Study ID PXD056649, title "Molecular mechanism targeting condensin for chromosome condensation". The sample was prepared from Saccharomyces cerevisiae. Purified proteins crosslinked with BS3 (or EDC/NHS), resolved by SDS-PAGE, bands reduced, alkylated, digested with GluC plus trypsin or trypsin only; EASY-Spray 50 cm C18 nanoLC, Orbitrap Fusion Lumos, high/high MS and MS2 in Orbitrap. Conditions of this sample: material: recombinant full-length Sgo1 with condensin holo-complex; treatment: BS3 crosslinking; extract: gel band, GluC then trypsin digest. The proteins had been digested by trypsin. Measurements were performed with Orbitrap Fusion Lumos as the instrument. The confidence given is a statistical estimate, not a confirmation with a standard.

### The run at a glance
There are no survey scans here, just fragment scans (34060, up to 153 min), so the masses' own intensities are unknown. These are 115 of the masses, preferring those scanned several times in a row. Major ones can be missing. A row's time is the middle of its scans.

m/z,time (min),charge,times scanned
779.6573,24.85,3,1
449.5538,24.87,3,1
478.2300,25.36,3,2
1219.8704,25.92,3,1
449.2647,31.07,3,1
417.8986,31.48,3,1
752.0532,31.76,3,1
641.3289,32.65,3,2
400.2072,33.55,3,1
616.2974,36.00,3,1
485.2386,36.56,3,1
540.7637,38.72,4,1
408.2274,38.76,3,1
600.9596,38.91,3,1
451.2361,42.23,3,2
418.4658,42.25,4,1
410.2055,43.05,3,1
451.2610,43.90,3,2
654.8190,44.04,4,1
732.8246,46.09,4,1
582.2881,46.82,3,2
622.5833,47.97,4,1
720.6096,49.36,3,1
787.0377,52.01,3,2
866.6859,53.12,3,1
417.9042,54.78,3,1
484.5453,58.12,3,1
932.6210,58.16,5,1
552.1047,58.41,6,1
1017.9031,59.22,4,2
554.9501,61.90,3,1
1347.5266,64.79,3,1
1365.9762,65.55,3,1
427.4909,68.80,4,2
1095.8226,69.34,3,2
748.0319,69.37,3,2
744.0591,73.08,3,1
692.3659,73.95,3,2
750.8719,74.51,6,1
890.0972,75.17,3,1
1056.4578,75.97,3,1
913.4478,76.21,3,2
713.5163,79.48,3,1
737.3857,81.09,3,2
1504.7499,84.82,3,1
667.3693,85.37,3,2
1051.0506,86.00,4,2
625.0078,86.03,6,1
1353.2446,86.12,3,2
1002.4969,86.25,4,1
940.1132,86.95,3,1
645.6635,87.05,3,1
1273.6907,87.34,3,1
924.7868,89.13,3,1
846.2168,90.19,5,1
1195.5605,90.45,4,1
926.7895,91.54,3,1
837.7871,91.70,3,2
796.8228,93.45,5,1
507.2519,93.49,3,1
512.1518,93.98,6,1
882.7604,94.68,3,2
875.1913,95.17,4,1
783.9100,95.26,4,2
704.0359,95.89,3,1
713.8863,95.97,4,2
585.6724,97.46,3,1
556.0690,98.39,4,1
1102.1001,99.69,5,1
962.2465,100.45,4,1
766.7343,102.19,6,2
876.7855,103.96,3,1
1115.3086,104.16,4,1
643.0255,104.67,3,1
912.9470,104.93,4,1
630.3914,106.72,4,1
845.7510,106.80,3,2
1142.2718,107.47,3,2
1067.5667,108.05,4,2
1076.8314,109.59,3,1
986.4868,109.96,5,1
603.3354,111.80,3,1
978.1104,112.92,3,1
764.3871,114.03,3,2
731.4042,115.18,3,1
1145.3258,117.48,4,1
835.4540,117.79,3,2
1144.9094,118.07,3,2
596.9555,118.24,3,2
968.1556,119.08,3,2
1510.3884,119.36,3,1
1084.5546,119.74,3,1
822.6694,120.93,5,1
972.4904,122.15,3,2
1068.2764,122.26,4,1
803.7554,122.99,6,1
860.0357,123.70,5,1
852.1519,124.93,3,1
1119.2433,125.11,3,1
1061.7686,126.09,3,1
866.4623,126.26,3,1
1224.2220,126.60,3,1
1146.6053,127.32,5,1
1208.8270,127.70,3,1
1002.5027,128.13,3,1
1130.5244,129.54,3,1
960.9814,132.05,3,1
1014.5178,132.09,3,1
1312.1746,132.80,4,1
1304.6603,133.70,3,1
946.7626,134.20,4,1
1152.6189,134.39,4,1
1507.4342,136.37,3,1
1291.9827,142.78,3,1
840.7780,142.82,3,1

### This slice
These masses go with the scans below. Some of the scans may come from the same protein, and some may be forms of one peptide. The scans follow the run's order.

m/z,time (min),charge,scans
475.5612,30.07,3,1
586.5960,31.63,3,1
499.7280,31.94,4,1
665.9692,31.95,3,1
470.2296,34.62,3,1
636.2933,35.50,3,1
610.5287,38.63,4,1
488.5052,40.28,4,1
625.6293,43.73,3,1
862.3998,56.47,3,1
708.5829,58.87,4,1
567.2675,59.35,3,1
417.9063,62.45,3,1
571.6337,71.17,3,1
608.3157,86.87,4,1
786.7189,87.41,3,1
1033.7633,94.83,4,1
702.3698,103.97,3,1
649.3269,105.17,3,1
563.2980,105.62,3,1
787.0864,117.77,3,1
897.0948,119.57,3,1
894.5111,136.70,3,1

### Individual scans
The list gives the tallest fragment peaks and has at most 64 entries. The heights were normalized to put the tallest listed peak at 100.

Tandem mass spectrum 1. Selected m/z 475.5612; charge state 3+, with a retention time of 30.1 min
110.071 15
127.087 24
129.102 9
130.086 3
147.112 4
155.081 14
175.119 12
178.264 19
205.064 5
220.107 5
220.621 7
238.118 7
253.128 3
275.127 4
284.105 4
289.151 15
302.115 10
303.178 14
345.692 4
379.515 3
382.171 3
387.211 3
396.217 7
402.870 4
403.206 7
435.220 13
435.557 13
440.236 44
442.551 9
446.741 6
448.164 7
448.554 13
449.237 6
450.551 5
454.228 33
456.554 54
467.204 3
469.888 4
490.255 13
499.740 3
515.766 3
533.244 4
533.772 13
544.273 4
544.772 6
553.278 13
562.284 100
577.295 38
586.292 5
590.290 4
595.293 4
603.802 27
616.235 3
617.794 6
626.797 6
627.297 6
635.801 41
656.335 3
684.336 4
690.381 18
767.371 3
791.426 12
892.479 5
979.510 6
Top candidate: GPM[Oxidation]GSSTTLHHQR (99%)
From: Target of rapamycin complex 1 subunit TCO89 (TCO89, Q08921)
Identified fragments:
- y1, 175.119
- y2, 303.178
- y3, 440.236
- y3^2, 220.621
- y4, 577.295
- y4^2, 289.151
- y5, 690.381
- y5^2, 345.692
- y6, 791.426
- y6^2, 396.217
- y7, 892.479
- y7^2, 446.741
- y8, 979.510
- y8^2, 490.255
- y9^2, 533.772
- y10^2, 562.284
- y11^2, 635.801
- y12^3, 456.554
- b2, 155.081
- b3, 302.115
- y6-18^2, 387.211
- y10-18^2, 553.278
- y11-64^2, 603.802
- y11-18^2, 626.797
- b3-64, 238.118
- b3-18, 284.105
- b5-64, 382.171
- b7-18, 616.235
- a2, 127.087
- precursor-64^3, 454.228
- precursor-17^3, 469.888
- int. M[Oxidation]G, 205.064
- int. HH, 275.127
- imm(H), 110.071
- y11-18^2 iso1, 627.297

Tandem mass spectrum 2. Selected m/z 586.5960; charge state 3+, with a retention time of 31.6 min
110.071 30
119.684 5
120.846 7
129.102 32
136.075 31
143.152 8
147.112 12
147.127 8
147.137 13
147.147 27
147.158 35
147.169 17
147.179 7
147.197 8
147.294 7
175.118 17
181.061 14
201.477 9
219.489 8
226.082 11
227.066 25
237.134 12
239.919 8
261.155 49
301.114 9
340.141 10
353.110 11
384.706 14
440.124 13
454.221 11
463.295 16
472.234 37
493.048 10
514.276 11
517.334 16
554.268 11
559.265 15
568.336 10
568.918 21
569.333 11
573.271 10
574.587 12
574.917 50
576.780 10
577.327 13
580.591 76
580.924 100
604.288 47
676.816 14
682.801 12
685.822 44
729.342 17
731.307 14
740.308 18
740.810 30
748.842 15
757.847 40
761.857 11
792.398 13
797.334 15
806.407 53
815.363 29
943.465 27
Top candidate: QDGSYTYHSTNKDNK (99%)
From: Actin-like protein ARP9 (ARP9, Q05123)
Identified fragments:
- y1, 147.112
- y2, 261.155
- y7, 806.407
- y8, 943.465
- y8^2, 472.234
- y10^2, 604.288
- y11^2, 685.822
- y12^2, 729.342
- y13^2, 757.847
- y14^2, 815.363
- b3, 301.114
- y1-18, 129.102
- y11-18^2, 676.816
- y13-18^2, 748.842
- b2-18, 226.082
- b2-17, 227.066
- b12-18^2, 682.801
- b13-18^2, 740.308
- b13-17^2, 740.810
- b14-18^2, 797.334
- precursor-18^3, 580.591
- precursor-17^3, 580.924
- imm(H), 110.071
- imm(Y), 136.075

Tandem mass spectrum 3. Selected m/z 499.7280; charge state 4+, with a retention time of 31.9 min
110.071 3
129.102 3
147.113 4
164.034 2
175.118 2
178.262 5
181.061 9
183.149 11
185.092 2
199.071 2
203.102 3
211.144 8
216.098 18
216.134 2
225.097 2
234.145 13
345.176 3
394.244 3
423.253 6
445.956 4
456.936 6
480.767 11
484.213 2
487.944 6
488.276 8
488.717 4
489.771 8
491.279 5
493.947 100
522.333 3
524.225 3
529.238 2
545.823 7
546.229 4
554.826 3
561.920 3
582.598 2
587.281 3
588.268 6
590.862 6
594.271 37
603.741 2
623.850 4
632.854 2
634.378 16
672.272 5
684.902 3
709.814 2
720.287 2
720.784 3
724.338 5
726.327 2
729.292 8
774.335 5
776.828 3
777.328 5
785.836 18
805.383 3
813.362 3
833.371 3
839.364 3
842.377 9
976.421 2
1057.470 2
Top candidate: SQPLLNHDDHDHSHESK (99%)
From: Vacuolar zinc transporter ZRC1 (ZRC1, P20107)
Identified fragments:
- y1, 147.113
- y2, 234.145
- y5, 587.281
- y6, 724.338
- y7, 839.364
- y8, 976.421
- y8^2, 488.717
- y9^2, 546.229
- y10^2, 603.741
- y11^2, 672.272
- y12^2, 729.292
- y13^2, 785.836
- y13^3, 524.225
- y14^2, 842.377
- y14^3, 561.920
- y15^3, 594.271
- y15^4, 445.956
- b2, 216.098
- y1-18, 129.102
- y2-18, 216.134
- y3-18, 345.176
- y12-18^2, 720.287
- y12-17^2, 720.784
- y13-18^2, 776.828
- y13-17^2, 777.328
- y14-18^2, 833.371
- b2-17, 199.071
- imm(H), 110.071

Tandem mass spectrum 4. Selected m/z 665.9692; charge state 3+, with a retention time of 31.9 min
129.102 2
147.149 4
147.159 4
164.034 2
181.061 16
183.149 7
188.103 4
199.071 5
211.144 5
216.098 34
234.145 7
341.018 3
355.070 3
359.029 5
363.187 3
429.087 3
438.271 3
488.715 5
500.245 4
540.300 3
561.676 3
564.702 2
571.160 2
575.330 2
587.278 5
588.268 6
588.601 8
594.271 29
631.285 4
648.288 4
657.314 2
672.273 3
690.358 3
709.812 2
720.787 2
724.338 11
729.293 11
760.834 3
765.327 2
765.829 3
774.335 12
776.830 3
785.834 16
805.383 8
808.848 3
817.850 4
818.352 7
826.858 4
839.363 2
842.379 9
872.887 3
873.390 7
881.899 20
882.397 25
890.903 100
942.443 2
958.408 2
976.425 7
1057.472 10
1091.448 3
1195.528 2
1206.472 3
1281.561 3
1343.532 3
The same neutral mass as scan 3, in a different charge state and at about the same time. The peaks in common include that scan's y7, y8, y8^2, y11^2, y12^2, y13^2, y14^2 and y15^3.
Top candidate: SQPLLNHDDHDHSHESK (99%)
From: Vacuolar zinc transporter ZRC1 (ZRC1, P20107)
Identified fragments:
- y2, 234.145
- y3, 363.187
- y4, 500.245
- y5, 587.278
- y6, 724.338
- y7, 839.363
- y8, 976.425
- y8^2, 488.715
- y9, 1091.448
- y10, 1206.472
- y11, 1343.532
- y11^2, 672.273
- y12^2, 729.293
- y13^2, 785.834
- y14^2, 842.379
- y15^2, 890.903
- y15^3, 594.271
- b2, 216.098
- y1-18, 129.102
- y8-18, 958.408
- y13-18^2, 776.830
- y15-18^2, 881.899
- y15-17^2, 882.397
- b2-17, 199.071
- b14-17^2, 808.848
- a2, 188.103
- int. PL-28, 183.149
- int. PL, 211.144
- int. PLLN, 438.271
- int. PLLNH, 575.330
- int. PLLNHD, 690.358

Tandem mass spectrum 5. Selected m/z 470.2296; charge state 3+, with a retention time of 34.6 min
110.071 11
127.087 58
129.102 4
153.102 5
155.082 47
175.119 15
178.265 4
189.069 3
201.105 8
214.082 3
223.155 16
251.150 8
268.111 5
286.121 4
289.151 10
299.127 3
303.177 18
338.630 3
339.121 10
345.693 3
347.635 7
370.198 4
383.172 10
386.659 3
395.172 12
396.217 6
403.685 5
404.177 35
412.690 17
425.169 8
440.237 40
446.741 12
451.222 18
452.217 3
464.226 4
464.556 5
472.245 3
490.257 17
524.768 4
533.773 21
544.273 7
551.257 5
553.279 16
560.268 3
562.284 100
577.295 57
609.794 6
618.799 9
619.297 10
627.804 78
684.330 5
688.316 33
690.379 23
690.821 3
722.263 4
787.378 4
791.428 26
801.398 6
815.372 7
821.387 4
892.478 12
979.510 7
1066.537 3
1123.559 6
Relative to scan 1, the neutral mass is about 15.99 Da lighter. Recurring here: that scan's y6, y6^2, y7, y7^2, y8, y8^2, y9^2 and y10^2. Shifted by that mass, divided by the ion's charge: scan 1's b3 to 286.121, y11^2 to 627.804, y12^3 to 451.222.
Top candidate: GPMGSSTTLHHQR (99%)
From: Target of rapamycin complex 1 subunit TCO89 (TCO89, Q08921)
Identified fragments:
- y1, 175.119
- y2, 303.177
- y3, 440.237
- y4, 577.295
- y4^2, 289.151
- y5, 690.379
- y5^2, 345.693
- y6, 791.428
- y6^2, 396.217
- y7, 892.478
- y7^2, 446.741
- y8, 979.510
- y8^2, 490.257
- y9, 1066.537
- y9^2, 533.773
- y10, 1123.559
- y10^2, 562.284
- y11^2, 627.804
- y12^3, 451.222
- b2, 155.082
- b3, 286.121
- y4-17, 560.268
- y9-18^2, 524.768
- y10-18^2, 553.279
- y11-18^2, 618.799
- b3-18, 268.111
- a2, 127.087
- precursor-18^3, 464.226
- precursor-17^3, 464.556
- int. MG, 189.069
- int. LH-28, 223.155
- int. LH, 251.150
- imm(H), 110.071
- y11-18^2 iso1, 619.297

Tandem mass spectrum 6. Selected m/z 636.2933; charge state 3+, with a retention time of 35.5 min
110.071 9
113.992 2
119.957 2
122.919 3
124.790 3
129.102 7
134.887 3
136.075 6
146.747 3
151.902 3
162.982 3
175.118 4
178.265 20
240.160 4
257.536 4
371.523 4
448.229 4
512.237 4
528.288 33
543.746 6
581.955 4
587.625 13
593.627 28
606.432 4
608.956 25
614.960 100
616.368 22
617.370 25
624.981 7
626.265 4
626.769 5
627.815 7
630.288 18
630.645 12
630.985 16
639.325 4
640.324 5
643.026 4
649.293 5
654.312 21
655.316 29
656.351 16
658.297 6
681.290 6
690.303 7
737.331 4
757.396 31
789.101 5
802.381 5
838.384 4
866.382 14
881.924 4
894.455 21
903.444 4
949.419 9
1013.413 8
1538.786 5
Top candidate: RM[Oxidation]ENVGYM[Oxidation]HTQPQQR (99%)
From: Target of rapamycin complex 1 subunit TCO89 (TCO89, Q08921)
Identified fragments:
- y1, 175.118
- y4, 528.288
- y5, 656.351
- y6, 757.396
- y7, 894.455
- y13^2, 802.381
- b7, 866.382
- b8, 1013.413
- b10^2, 626.265
- b11^2, 690.303
- y5-17, 639.325
- y8-18^2, 512.237
- b8-64, 949.419
- b11-18^2, 681.290
- a7, 838.384
- precursor-64^3, 614.960
- precursor-18^3, 630.288
- imm(H), 110.071
- imm(Y), 136.075
- b10^2 iso1, 626.769

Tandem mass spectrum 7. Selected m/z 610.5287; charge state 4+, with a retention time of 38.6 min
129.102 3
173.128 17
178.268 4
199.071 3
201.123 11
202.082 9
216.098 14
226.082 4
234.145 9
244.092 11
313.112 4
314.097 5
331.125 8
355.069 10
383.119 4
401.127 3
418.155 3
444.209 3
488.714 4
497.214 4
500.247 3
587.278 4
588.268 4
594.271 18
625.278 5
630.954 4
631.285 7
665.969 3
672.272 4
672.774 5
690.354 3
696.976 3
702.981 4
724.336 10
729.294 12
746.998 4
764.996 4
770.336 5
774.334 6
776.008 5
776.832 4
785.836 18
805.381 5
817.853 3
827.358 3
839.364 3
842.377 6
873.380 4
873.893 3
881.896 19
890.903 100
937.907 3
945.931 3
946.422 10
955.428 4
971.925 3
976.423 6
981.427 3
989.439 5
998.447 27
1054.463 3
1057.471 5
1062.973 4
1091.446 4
Compared with scan 4, the neutral mass is about 443.20 Da heavier. Recurring here: that scan's y8^2, y9, y11^2, y12^2, y13^2, y14^2, y15^2 and y15^3.
Top candidate: LSNESQPLLNHDDHDHSHESK (99%)
From: Vacuolar zinc transporter ZRC1 (ZRC1, P20107)
Identified fragments:
- y2, 234.145
- y4, 500.247
- y5, 587.278
- y6, 724.336
- y7, 839.364
- y8, 976.423
- y8^2, 488.714
- y9, 1091.446
- y11^2, 672.272
- y12^2, 729.294
- y13^2, 785.836
- y14^2, 842.377
- y15^2, 890.903
- y15^3, 594.271
- y17^2, 998.447
- y17^3, 665.969
- y18^2, 1062.973
- y19^3, 746.998
- y20^3, 776.008
- b2, 201.123
- b4, 444.209
- b20^3, 764.996
- y1-18, 129.102
- y13-18^2, 776.832
- y15-18^2, 881.896
- y16-18^2, 945.931
- y16-17^2, 946.422
- y17-18^2, 989.439
- y18-17^2, 1054.463
- a2, 173.128
- int. SN, 202.082
- int. SQ, 216.098
- int. NE-18, 226.082
- int. NE, 244.092
- int. SNE-18, 313.112
- int. SNE, 331.125
- int. SNES, 418.155
- int. PLLNHD, 690.354
- y11^2 iso1, 672.774

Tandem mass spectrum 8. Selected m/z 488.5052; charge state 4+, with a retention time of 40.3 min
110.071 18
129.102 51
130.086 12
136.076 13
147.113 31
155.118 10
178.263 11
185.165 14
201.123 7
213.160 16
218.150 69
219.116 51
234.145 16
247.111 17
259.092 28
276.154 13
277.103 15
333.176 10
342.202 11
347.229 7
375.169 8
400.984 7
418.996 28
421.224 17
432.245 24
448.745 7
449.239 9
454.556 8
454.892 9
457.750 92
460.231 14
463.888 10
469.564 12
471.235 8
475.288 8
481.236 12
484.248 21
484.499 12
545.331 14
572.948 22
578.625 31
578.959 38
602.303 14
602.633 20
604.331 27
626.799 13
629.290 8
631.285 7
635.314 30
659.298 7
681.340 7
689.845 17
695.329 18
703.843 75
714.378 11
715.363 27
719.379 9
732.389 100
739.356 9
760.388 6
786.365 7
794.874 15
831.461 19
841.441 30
Top candidate: KQEQDQIRNEHIVDAK (99%)
From: Catalase T (CTT1, P06115)
Identified fragments:
- y1, 147.113
- y2, 218.150
- y3, 333.176
- y4, 432.245
- y5, 545.331
- y12^2, 719.379
- b5, 629.290
- b10^2, 635.314
- b11^2, 703.843
- b11^3, 469.564
- b12^2, 760.388
- b14^3, 578.625
- b15^3, 602.303
- y1-18, 129.102
- y1-17, 130.086
- y2-17, 201.123
- b10-17^2, 626.799
- b11-17^2, 695.329
- precursor-17^4, 484.248
- imm(H), 110.071
- precursor-17^4 iso1, 484.499
- b14^3 iso1, 578.959
- b15^3 iso1, 602.633

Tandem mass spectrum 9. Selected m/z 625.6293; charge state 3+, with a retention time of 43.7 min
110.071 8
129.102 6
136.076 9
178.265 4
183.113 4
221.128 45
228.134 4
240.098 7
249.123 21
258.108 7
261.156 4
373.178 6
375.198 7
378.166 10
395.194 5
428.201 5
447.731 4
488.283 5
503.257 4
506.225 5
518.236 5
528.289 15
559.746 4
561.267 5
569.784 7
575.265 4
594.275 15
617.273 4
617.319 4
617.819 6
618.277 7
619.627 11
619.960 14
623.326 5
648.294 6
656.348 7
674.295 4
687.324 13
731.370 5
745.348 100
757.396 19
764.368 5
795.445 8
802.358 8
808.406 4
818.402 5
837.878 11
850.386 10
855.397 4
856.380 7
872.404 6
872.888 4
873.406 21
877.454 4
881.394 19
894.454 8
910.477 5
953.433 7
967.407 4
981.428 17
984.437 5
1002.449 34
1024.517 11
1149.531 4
Relative to scan 6, the neutral mass is about 31.99 Da lighter. Recurring here: scan 6's y4, y5, y6 and y7. Moved by the same mass, divided by the ion's charge: that scan's b8 to 981.428, b11^2 to 674.295.
Top candidate: RMENVGYMHTQPQQR (90%)
From: Target of rapamycin complex 1 subunit TCO89 (TCO89, Q08921)
Identified fragments:
- y4, 528.289
- y5, 656.348
- y6, 757.396
- y7, 894.454
- y7^2, 447.731
- b6, 687.324
- b7, 850.386
- b8, 981.428
- b9^2, 559.746
- b11^2, 674.295
- a8, 953.433
- precursor-18^3, 619.627
- precursor-17^3, 619.960
- imm(H), 110.071
- imm(Y), 136.076

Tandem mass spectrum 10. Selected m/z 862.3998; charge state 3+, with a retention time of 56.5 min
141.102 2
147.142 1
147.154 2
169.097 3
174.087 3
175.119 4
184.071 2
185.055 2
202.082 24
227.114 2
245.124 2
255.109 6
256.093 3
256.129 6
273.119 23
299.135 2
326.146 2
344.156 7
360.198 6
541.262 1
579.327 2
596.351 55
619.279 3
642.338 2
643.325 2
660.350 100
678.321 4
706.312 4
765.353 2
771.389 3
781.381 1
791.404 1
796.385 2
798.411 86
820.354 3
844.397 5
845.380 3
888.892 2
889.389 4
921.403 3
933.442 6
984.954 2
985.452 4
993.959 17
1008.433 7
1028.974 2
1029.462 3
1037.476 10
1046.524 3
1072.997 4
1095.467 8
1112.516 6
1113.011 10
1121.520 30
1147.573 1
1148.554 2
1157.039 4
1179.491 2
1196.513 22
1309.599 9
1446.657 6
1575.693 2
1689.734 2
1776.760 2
Top candidate: NSAAPASPLSNEHITSSTNSGSDANR (99%)
From: Target of rapamycin complex 1 subunit TCO89 (TCO89, Q08921)
Identified fragments:
- y1, 175.119
- y3, 360.198
- y6, 619.279
- y7, 706.312
- y8, 820.354
- y9, 921.403
- y10, 1008.433
- y11, 1095.467
- y12, 1196.513
- y13, 1309.599
- y14, 1446.657
- y15, 1575.693
- y16, 1689.734
- y16^2, 845.380
- y17, 1776.760
- y17^2, 888.892
- y19^2, 993.959
- y20^2, 1037.476
- y21^2, 1072.997
- y22^2, 1121.520
- y23^2, 1157.039
- b2, 202.082
- b3, 273.119
- b4, 344.156
- y12-17, 1179.491
- y19-18^2, 984.954
- y19-17^2, 985.452
- y22-18^2, 1112.516
- y22-17^2, 1113.011
- b2-18, 184.071
- b2-17, 185.055
- b3-18, 255.109
- b3-17, 256.093
- b4-18, 326.146
- b8-18, 678.321
- b9-18, 791.404
- a2, 174.087
- a3, 245.124
- int. AP-28, 141.102
- int. AP, 169.097
- int. PAS, 256.129
- int. PLSNE, 541.262
- y17^2 iso1, 889.389

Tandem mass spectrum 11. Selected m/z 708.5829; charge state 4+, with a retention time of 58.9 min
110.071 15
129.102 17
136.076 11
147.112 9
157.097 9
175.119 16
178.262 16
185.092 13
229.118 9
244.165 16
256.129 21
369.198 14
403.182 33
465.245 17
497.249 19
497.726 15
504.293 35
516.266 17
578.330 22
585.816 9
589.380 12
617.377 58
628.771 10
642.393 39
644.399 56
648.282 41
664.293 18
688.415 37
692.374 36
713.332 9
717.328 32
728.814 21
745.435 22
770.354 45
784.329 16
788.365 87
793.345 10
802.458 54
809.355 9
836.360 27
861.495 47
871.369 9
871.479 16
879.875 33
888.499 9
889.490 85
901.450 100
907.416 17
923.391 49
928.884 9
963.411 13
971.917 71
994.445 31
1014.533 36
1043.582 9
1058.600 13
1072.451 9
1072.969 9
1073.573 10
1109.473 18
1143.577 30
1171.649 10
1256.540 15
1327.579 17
Top candidate: RFSIIAGGSPSSSQEAFDSHGNTEHGR (99%)
From: Vacuolar zinc transporter ZRC1 (ZRC1, P20107)
Identified fragments:
- y1, 175.119
- y3, 369.198
- y6, 713.332
- y7, 770.354
- y8, 907.416
- y9, 994.445
- y9^2, 497.726
- y10, 1109.473
- y11, 1256.540
- y11^2, 628.771
- y12, 1327.579
- y12^2, 664.293
- y13^2, 728.814
- y15^2, 836.360
- y16^2, 879.875
- y17^2, 923.391
- y18^2, 971.917
- y18^3, 648.282
- y21^2, 1072.451
- b4, 504.293
- b5, 617.377
- b6, 688.415
- b7, 745.435
- b8, 802.458
- b9, 889.490
- b11, 1073.573
- y14-17^2, 784.329
- y16-17^2, 871.369
- y18-17^2, 963.411
- b9-18, 871.479
- b12-17, 1143.577
- a5, 589.380
- a9, 861.495
- int. SP-28, 157.097
- int. SP, 185.092
- imm(H), 110.071

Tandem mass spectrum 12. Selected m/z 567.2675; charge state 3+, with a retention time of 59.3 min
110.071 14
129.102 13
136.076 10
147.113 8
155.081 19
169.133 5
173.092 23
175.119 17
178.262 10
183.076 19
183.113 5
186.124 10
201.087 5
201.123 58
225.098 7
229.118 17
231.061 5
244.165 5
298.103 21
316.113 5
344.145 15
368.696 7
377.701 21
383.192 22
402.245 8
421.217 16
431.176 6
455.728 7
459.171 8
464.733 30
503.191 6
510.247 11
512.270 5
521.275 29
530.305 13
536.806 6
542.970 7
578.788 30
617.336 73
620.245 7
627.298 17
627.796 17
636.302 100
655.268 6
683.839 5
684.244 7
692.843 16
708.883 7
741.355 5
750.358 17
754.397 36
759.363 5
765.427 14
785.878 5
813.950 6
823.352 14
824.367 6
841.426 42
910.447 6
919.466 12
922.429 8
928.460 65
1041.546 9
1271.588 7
Top candidate: EADIDDLSSHSQNLR (99%)
From: Target of rapamycin complex 1 subunit TCO89 (TCO89, Q08921)
Identified fragments:
- y1, 175.119
- y3, 402.245
- y4, 530.305
- y5, 617.336
- y6, 754.397
- y6^2, 377.701
- y7, 841.426
- y7^2, 421.217
- y8, 928.460
- y8^2, 464.733
- y9, 1041.546
- y9^2, 521.275
- y10^2, 578.788
- y11, 1271.588
- y11^2, 636.302
- y12^2, 692.843
- y13^2, 750.358
- y14^2, 785.878
- b2, 201.087
- b3, 316.113
- y6-18^2, 368.696
- y8-18, 910.447
- y8-18^2, 455.728
- y9-18^2, 512.270
- y11-18^2, 627.298
- y12-18^2, 683.839
- y13-18^2, 741.355
- b2-18, 183.076
- b3-18, 298.103
- a2, 173.092
- int. LS-18, 183.113
- int. LS, 201.123
- int. SH, 225.098
- int. DI, 229.118
- int. DD, 231.061
- int. DID, 344.145
- int. DDLS, 431.176
- int. DIDD, 459.171
- imm(H), 110.071
- y11-18^2 iso1, 627.796

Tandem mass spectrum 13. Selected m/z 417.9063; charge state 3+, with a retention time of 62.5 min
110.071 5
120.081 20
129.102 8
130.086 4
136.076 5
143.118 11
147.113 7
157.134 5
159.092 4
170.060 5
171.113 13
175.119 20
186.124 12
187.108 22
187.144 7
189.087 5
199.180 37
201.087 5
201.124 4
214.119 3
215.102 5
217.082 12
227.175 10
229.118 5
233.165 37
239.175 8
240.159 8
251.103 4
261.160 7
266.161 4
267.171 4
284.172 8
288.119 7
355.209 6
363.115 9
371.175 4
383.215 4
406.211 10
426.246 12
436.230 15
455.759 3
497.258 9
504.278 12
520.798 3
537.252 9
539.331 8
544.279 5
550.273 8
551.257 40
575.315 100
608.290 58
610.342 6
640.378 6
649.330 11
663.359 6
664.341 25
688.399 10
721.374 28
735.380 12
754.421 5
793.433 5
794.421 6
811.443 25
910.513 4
Top candidate: ILDVGNTLAAHK (99%)
From: Target of rapamycin complex 1 subunit TCO89 (TCO89, Q08921)
Identified fragments:
- y1, 147.113
- y2, 284.172
- y3, 355.209
- y4, 426.246
- y5, 539.331
- y6, 640.378
- y7, 754.421
- y8, 811.443
- y9, 910.513
- y9^2, 455.759
- b2, 227.175
- y1-18, 129.102
- y1-17, 130.086
- y2-18, 266.161
- y8-18, 793.433
- y8-17, 794.421
- a2, 199.180
- imm(H), 110.071

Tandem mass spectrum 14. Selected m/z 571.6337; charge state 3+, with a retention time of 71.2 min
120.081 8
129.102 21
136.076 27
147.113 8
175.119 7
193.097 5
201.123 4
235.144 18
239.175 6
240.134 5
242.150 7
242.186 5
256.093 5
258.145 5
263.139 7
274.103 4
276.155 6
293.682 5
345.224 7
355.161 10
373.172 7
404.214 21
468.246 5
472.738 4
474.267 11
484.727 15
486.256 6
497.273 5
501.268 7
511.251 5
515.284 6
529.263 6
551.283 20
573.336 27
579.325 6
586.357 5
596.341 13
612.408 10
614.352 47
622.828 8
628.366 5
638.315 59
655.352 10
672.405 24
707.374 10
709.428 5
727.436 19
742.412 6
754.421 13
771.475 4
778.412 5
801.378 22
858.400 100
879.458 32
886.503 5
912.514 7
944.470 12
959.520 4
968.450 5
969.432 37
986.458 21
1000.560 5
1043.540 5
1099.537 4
Top candidate: LKDGTVLQGYSFGAEK (99%)
From: Multifunctional protein URA2 (URA2, P07259)
Identified fragments:
- y1, 147.113
- y2, 276.155
- y4, 404.214
- y5, 551.283
- y6, 638.315
- y7, 801.378
- y8, 858.400
- y9, 986.458
- y10, 1099.537
- b2, 242.186
- b5, 515.284
- b5^2, 258.145
- b6, 614.352
- b7, 727.436
- b9, 912.514
- y1-18, 129.102
- y9-18, 968.450
- y9-17, 969.432
- y9-18^2, 484.727
- b5-18, 497.273
- b6-18, 596.341
- b7-18, 709.428
- a6, 586.357
- int. TV, 201.123
- int. LQ, 242.150
- int. DGT-18, 256.093
- int. DGT, 274.103
- int. DGTV, 373.172
- imm(F), 120.081
- imm(Y), 136.076

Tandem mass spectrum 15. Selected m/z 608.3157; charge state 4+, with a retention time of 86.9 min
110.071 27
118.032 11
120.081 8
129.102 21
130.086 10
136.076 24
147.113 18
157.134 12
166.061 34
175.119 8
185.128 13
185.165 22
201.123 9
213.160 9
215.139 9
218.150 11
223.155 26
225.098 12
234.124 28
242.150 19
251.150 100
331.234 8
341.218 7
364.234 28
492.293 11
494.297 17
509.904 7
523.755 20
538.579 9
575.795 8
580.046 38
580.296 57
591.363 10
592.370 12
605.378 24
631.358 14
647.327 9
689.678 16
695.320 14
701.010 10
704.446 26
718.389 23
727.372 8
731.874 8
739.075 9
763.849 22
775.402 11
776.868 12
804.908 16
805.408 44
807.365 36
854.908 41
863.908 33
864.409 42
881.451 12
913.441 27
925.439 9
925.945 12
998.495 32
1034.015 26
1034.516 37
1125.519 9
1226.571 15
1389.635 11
Top candidate: IHIAGLVISHYTDEYSHYLAK (99%)
From: Multifunctional protein URA2 (URA2, P07259)
Identified fragments:
- y1, 147.113
- y2, 218.150
- y3, 331.234
- y4, 494.297
- y5, 631.358
- y6, 718.389
- y7, 881.451
- y9, 1125.519
- y10, 1226.571
- y11, 1389.635
- y11^2, 695.320
- y12^2, 763.849
- y13^2, 807.365
- y13^3, 538.579
- y14^2, 863.908
- y15^2, 913.441
- y17^2, 998.495
- y18^2, 1034.015
- y18^3, 689.678
- y19^3, 727.372
- y20^4, 580.046
- b2, 251.150
- b3, 364.234
- b5, 492.293
- b6, 605.378
- b7, 704.446
- b14^2, 775.402
- y1-18, 129.102
- y1-17, 130.086
- y2-17, 201.123
- y14-18^2, 854.908
- a2, 223.155
- int. IA-28, 157.134
- int. IA, 185.128
- int. LV-28, 185.165
- int. LV, 213.160
- int. SH, 225.098
- int. IAG, 242.150
- int. AGLV, 341.218
- imm(H), 110.071
- imm(Y), 136.076
- y20^4 iso1, 580.296
- y14^2 iso1, 864.409
- y18^2 iso1, 1034.516

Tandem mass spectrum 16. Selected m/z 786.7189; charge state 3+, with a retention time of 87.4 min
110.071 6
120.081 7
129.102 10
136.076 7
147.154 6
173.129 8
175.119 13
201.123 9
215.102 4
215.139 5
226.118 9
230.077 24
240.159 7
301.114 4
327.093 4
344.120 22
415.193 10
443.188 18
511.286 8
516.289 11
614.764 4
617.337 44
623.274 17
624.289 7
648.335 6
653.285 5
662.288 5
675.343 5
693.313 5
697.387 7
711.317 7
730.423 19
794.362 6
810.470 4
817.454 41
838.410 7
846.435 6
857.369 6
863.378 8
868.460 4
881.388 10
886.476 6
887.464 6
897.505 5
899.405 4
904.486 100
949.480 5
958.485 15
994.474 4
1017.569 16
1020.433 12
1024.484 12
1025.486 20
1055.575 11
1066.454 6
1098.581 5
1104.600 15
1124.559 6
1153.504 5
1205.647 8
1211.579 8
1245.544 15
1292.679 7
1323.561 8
Top candidate: DNNVPQHNFSTSISSLTNNLR (99%)
From: Target of rapamycin complex 1 subunit TCO89 (TCO89, Q08921)
Identified fragments:
- y1, 175.119
- y4, 516.289
- y5, 617.337
- y6, 730.423
- y7, 817.454
- y8, 904.486
- y9, 1017.569
- y10, 1104.600
- y11, 1205.647
- y12, 1292.679
- y17^2, 958.485
- b2, 230.077
- b3, 344.120
- b4, 443.188
- b10, 1153.504
- y8-18, 886.476
- y8-17, 887.464
- y17-18^2, 949.480
- b3-17, 327.093
- b12-18, 1323.561
- b12-18^2, 662.288
- a4, 415.193
- int. SI-28, 173.129
- int. SI, 201.123
- int. LT, 215.139
- int. PQ, 226.118
- int. PQHNF, 624.289
- int. PQHNFS, 711.317
- imm(H), 110.071
- imm(F), 120.081

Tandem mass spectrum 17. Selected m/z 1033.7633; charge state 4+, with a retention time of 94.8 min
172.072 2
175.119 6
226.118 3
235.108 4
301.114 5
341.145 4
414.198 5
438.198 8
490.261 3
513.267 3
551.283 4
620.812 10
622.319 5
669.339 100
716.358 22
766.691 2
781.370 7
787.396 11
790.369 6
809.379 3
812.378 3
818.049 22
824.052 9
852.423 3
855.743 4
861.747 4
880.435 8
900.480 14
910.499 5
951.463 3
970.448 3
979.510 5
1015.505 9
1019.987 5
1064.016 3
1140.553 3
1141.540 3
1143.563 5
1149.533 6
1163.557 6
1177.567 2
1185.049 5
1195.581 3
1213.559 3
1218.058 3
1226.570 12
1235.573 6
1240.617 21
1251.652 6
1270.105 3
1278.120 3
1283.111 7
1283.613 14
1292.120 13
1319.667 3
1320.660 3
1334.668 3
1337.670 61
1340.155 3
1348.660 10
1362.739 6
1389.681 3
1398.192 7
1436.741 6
Top candidate: NGELVMHVVSEHVENAGVHSGDATLIVPPQDLAPETVDR (99%)
From: Multifunctional protein URA2 (URA2, P07259)
Identified fragments:
- y1, 175.119
- y4, 490.261
- y6, 716.358
- y7, 787.396
- y8, 900.480
- y9, 1015.505
- y10, 1143.563
- y11, 1240.617
- y11^2, 620.812
- y12, 1337.670
- y12^2, 669.339
- y13, 1436.741
- b2, 172.072
- b3, 301.114
- b4, 414.198
- b5, 513.267
- b7, 781.370
- b8, 880.435
- b9, 979.510
- b11, 1195.581
- b18^2, 951.463
- b19^2, 1019.987
- b22^2, 1149.533
- b22^3, 766.691
- b23^2, 1185.049
- b23^3, 790.369
- b24^2, 1235.573
- b24^3, 824.052
- b25^2, 1292.120
- b25^3, 861.747
- b26^2, 1348.660
- b27^2, 1398.192
- y12-18, 1319.667
- b11-18, 1177.567
- b24-18^2, 1226.570
- b25-18^2, 1283.111
- b25-17^2, 1283.613
- b26-17^2, 1340.155
- b27-17^2, 1389.681
- int. PQ, 226.118
- int. PQD, 341.145
- int. PPQD, 438.198
- int. PPQDL, 551.283
- int. PPQDLA, 622.319
- y12-18 iso1, 1320.660

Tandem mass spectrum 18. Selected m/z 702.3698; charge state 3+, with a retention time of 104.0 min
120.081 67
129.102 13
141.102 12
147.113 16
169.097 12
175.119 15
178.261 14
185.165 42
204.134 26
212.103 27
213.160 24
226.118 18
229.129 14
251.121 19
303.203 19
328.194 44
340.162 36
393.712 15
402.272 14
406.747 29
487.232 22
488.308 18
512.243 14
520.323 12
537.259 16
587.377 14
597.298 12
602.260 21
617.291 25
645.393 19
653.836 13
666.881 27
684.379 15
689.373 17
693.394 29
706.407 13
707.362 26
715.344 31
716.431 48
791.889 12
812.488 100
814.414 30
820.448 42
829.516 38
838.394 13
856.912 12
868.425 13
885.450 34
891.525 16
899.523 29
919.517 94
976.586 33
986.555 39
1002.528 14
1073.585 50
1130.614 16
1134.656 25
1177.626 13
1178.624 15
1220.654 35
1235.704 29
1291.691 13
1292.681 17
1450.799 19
Top candidate: LVDLC[Carbamidomethyl]NVAFSSSPQVLVEK (99%)
From: Multifunctional protein URA2 (URA2, P07259)
Identified fragments:
- y1, 147.113
- y4, 488.308
- y5, 587.377
- y7, 812.488
- y7^2, 406.747
- y8, 899.523
- y9, 986.555
- y10, 1073.585
- y11, 1220.654
- y12, 1291.691
- b2, 213.160
- b6, 715.344
- b7, 814.414
- b8, 885.450
- y1-18, 129.102
- b8-17, 868.425
- a2, 185.165
- int. LC[Carbamidomethyl]NV, 487.232
- imm(F), 120.081

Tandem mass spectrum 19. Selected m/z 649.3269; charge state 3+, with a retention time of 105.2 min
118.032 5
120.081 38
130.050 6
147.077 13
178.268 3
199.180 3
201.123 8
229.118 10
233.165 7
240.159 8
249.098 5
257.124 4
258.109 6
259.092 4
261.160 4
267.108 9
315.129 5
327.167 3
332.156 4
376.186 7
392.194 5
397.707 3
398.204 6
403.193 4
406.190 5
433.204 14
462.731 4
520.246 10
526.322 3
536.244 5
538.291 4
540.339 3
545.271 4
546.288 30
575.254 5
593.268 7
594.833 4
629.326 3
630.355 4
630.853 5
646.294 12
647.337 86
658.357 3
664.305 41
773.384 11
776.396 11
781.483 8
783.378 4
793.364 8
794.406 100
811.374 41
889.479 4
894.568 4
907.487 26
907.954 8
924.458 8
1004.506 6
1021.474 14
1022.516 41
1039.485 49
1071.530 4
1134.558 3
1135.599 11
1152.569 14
Top candidate: EHPTQAFLDLFTIREE (99%)
From: Multifunctional protein URA2 (URA2, P07259)
Identified fragments:
- y3, 433.204
- y4, 546.288
- y5, 647.337
- y6, 794.406
- y6^2, 397.707
- y7, 907.487
- y8, 1022.516
- y9, 1135.599
- b2, 267.108
- b5, 593.268
- b6, 664.305
- b7, 811.374
- b7^2, 406.190
- b8, 924.458
- b8^2, 462.731
- b9, 1039.485
- b9^2, 520.246
- b10, 1152.569
- y1-18, 130.050
- y2-18, 259.092
- y5-18, 629.326
- y6-18, 776.396
- y7-18, 889.479
- y8-18, 1004.506
- b2-18, 249.098
- b5-18, 575.254
- b6-18, 646.294
- b7-18, 793.364
- b9-18, 1021.474
- b10-18, 1134.558
- a7, 783.378
- int. LD-28, 201.123
- int. LD, 229.118
- int. FL-28, 233.165
- int. FL, 261.160
- int. PTQ, 327.167
- int. FLD, 376.186
- int. PTQA, 398.204
- int. PTQAF, 545.271
- int. PTQAFL, 658.357
- imm(F), 120.081

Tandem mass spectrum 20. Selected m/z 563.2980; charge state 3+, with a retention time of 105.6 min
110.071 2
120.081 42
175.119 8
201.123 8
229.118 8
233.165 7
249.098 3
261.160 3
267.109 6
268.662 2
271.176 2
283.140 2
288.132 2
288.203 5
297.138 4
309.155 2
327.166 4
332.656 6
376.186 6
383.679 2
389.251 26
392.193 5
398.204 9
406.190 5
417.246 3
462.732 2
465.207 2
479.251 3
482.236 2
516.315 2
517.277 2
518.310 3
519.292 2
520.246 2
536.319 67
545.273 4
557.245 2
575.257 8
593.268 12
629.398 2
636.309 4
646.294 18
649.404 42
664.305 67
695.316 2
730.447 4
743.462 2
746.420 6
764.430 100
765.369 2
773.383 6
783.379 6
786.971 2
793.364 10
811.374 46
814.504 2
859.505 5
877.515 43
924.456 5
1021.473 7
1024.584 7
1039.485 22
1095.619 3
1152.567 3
Compared with scan 19, the neutral mass is about 258.09 Da lighter. Recurring here: that scan's b6, b7, b7^2, b8, b8^2, b9, b9^2 and b10. Shifted by that mass, divided by the ion's charge: scan 19's y3 to 175.119 (y1 here), y4 to 288.203 (y2 here), y5 to 389.251 (y3 here), y6 to 536.319 (y4 here), y6^2 to 268.662 (y4^2 here).
Top candidate: EHPTQAFLDLFTIR (99%)
From: Multifunctional protein URA2 (URA2, P07259)
Identified fragments:
- y1, 175.119
- y2, 288.203
- y3, 389.251
- y4, 536.319
- y4^2, 268.662
- y5, 649.404
- y6, 764.430
- y7, 877.515
- y8, 1024.584
- y9, 1095.619
- b2, 267.109
- b4, 465.207
- b5, 593.268
- b5^2, 297.138
- b6, 664.305
- b6^2, 332.656
- b7, 811.374
- b7^2, 406.190
- b8, 924.456
- b8^2, 462.732
- b9, 1039.485
- b9^2, 520.246
- b10, 1152.567
- y2-17, 271.176
- y4-18, 518.310
- y4-17, 519.292
- y6-18, 746.420
- y7-18, 859.505
- b2-18, 249.098
- b5-18, 575.257
- b5-18^2, 288.132
- b6-18, 646.294
- b7-18, 793.364
- b9-18, 1021.473
- a6, 636.309
- a7, 783.379
- int. LD-28, 201.123
- int. LD, 229.118
- int. FL-28, 233.165
- int. FL, 261.160
- int. PTQ-18, 309.155
- int. PTQ, 327.166
- int. FLD, 376.186
- int. PTQA, 398.204
- int. PTQAF, 545.273
- imm(H), 110.071
- imm(F), 120.081

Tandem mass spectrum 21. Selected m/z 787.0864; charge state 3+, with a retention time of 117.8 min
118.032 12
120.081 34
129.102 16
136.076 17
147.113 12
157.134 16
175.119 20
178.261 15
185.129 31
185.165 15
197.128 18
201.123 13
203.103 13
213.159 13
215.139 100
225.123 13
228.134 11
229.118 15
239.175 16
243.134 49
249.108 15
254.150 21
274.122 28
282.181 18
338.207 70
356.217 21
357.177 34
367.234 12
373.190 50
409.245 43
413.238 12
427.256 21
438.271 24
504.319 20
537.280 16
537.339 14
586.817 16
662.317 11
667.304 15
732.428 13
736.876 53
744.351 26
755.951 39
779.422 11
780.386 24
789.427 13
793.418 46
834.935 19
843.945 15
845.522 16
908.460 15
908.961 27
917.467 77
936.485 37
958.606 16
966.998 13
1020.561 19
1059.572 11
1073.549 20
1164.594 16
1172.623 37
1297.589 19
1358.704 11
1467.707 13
Top candidate: EILAVPGVIAVHDFHVWNLTE (90%)
From: Vacuolar zinc transporter ZRC1 (ZRC1, P20107)
Identified fragments:
- y2, 249.108
- y5, 662.317
- y10, 1297.589
- y12, 1467.707
- y16^2, 917.467
- y17^2, 966.998
- b2, 243.134
- b3, 356.217
- b4, 427.256
- y6-17, 744.351
- y16-18^2, 908.460
- y16-17^2, 908.961
- b2-18, 225.123
- b3-18, 338.207
- b4-18, 409.245
- a2, 215.139
- int. VPG, 254.150
- int. PGVI, 367.234
- int. PGVIA, 438.271
- int. PGVIAV, 537.339
- imm(F), 120.081

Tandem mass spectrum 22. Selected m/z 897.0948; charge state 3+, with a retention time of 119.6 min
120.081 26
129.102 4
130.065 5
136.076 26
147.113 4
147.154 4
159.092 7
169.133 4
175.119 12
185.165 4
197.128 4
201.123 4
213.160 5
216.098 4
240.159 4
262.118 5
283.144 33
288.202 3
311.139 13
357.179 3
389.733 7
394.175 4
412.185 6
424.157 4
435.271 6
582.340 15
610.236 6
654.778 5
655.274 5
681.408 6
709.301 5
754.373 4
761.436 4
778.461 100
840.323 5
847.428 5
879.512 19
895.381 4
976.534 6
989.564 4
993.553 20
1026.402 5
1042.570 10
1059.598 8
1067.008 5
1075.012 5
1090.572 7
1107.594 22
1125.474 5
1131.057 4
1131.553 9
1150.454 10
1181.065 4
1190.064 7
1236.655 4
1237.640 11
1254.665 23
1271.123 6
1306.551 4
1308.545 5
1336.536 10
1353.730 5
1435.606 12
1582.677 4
Top candidate: FYTEWGNHDWVFNNTPVFFLR (99%)
From: Catalase T (CTT1, P06115)
Identified fragments:
- y1, 175.119
- y2, 288.202
- y3, 435.271
- y4, 582.340
- y5, 681.408
- y6, 778.461
- y6^2, 389.733
- y7, 879.512
- y8, 993.553
- y9, 1107.594
- y10, 1254.665
- y11, 1353.730
- y19^2, 1190.064
- b2, 311.139
- b3, 412.185
- b9, 1150.454
- b10, 1336.536
- b11, 1435.606
- b12, 1582.677
- y6-17, 761.436
- y8-17, 976.534
- y9-17, 1090.572
- y10-18, 1236.655
- y10-17, 1237.640
- y19-18^2, 1181.065
- b3-18, 394.175
- b5-18, 709.301
- a2, 283.144
- a10, 1308.545
- int. PV-28, 169.133
- int. PV, 197.128
- int. NT, 216.098
- int. FN, 262.118
- int. GNHD, 424.157
- imm(F), 120.081
- imm(Y), 136.076
- imm(W), 159.092

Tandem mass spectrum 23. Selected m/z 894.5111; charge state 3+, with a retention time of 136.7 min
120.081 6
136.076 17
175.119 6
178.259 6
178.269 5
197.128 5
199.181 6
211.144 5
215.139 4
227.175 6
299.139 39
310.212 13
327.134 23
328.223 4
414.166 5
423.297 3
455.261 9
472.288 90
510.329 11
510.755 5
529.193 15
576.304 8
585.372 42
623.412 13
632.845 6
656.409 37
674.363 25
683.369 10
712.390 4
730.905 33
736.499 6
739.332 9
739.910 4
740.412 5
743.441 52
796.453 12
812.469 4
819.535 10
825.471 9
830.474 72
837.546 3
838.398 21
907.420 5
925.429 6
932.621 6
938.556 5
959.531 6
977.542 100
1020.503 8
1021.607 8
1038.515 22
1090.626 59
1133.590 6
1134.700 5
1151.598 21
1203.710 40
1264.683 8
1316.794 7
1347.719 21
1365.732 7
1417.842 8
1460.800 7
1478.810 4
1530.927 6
Top candidate: YYSDPIVSLIITIIIFSSALPLSR (99%)
From: Vacuolar zinc transporter ZRC1 (ZRC1, P20107)
Identified fragments:
- y1, 175.119
- y4, 472.288
- y5, 585.372
- y6, 656.409
- y7, 743.441
- y8, 830.474
- y9, 977.542
- y10, 1090.626
- y11, 1203.710
- y12, 1316.794
- y13, 1417.842
- y14, 1530.927
- b2, 327.134
- b3, 414.166
- b4, 529.193
- b6, 739.332
- b7, 838.398
- b8, 925.429
- b9, 1038.515
- b10, 1151.598
- b11, 1264.683
- b12, 1365.732
- b13, 1478.810
- y4-17, 455.261
- y8-18, 812.469
- y9-18, 959.531
- b8-18, 907.420
- b9-18, 1020.503
- b10-18, 1133.590
- b12-18, 1347.719
- b13-18, 1460.800
- a2, 299.139
- int. IT-18, 197.128
- int. LI-28, 199.181
- int. PI, 211.144
- int. IT, 215.139
- int. LI, 227.175
- int. PIV, 310.212
- int. IIT, 328.223
- int. PIVSL, 510.329
- int. PIVSLI, 623.412
- imm(F), 120.081
- imm(Y), 136.076

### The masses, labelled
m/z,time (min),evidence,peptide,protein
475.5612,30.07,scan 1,GPM[Oxidation]GSSTTLHHQR,TCO89
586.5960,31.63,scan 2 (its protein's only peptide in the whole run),QDGSYTYHSTNKDNK,ARP9 (rests on one peptide)
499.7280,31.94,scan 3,SQPLLNHDDHDHSHESK,ZRC1
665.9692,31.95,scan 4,SQPLLNHDDHDHSHESK,ZRC1
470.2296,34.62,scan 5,GPMGSSTTLHHQR,TCO89
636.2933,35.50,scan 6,RM[Oxidation]ENVGYM[Oxidation]HTQPQQR,TCO89
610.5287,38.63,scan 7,LSNESQPLLNHDDHDHSHESK,ZRC1
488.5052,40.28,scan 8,KQEQDQIRNEHIVDAK,CTT1
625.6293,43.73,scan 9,RMENVGYMHTQPQQR,TCO89
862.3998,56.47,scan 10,NSAAPASPLSNEHITSSTNSGSDANR,TCO89
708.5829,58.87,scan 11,RFSIIAGGSPSSSQEAFDSHGNTEHGR,ZRC1
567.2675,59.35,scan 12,EADIDDLSSHSQNLR,TCO89
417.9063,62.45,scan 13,ILDVGNTLAAHK,TCO89
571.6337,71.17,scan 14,LKDGTVLQGYSFGAEK,URA2
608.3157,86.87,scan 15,IHIAGLVISHYTDEYSHYLAK,URA2
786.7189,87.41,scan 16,DNNVPQHNFSTSISSLTNNLR,TCO89
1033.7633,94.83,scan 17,NGELVMHVVSEHVENAGVHSGDATLIVPPQDLAPETVDR,URA2
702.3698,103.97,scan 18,LVDLC[Carbamidomethyl]NVAFSSSPQVLVEK,URA2
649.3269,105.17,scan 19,EHPTQAFLDLFTIREE,URA2
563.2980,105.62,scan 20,EHPTQAFLDLFTIR,URA2
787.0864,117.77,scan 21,EILAVPGVIAVHDFHVWNLTE,ZRC1
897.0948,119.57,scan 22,FYTEWGNHDWVFNNTPVFFLR,CTT1
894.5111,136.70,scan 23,YYSDPIVSLIITIIIFSSALPLSR,ZRC1

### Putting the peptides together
- Scans 1, 5, 6, 9, 10, 12, 13 and 16: 6 peptides of Target of rapamycin complex 1 subunit TCO89 (TCO89, Q08921). These scans cover residues 280-294, 315-326, 486-506, 540-565, 758-770 and 785-799 of its 799 residues.
- Scans 3, 4, 7, 11, 21 and 23: 5 peptides of Vacuolar zinc transporter ZRC1 (ZRC1, P20107). These scans cover residues 203-223, 265-288, 310-330 and 385-411 of its 442 residues.
- Scans 8 and 22: 2 peptides of Catalase T (CTT1, P06115). These scans cover residues 125-145 and 452-467 of its 562 residues.
- Scans 14, 15, 17, 18, 19 and 20: 6 peptides of Multifunctional protein URA2 (URA2, P07259). These scans cover residues 26-41, 104-124, 617-635, 1190-1228 and 2038-2053 of its 2214 residues.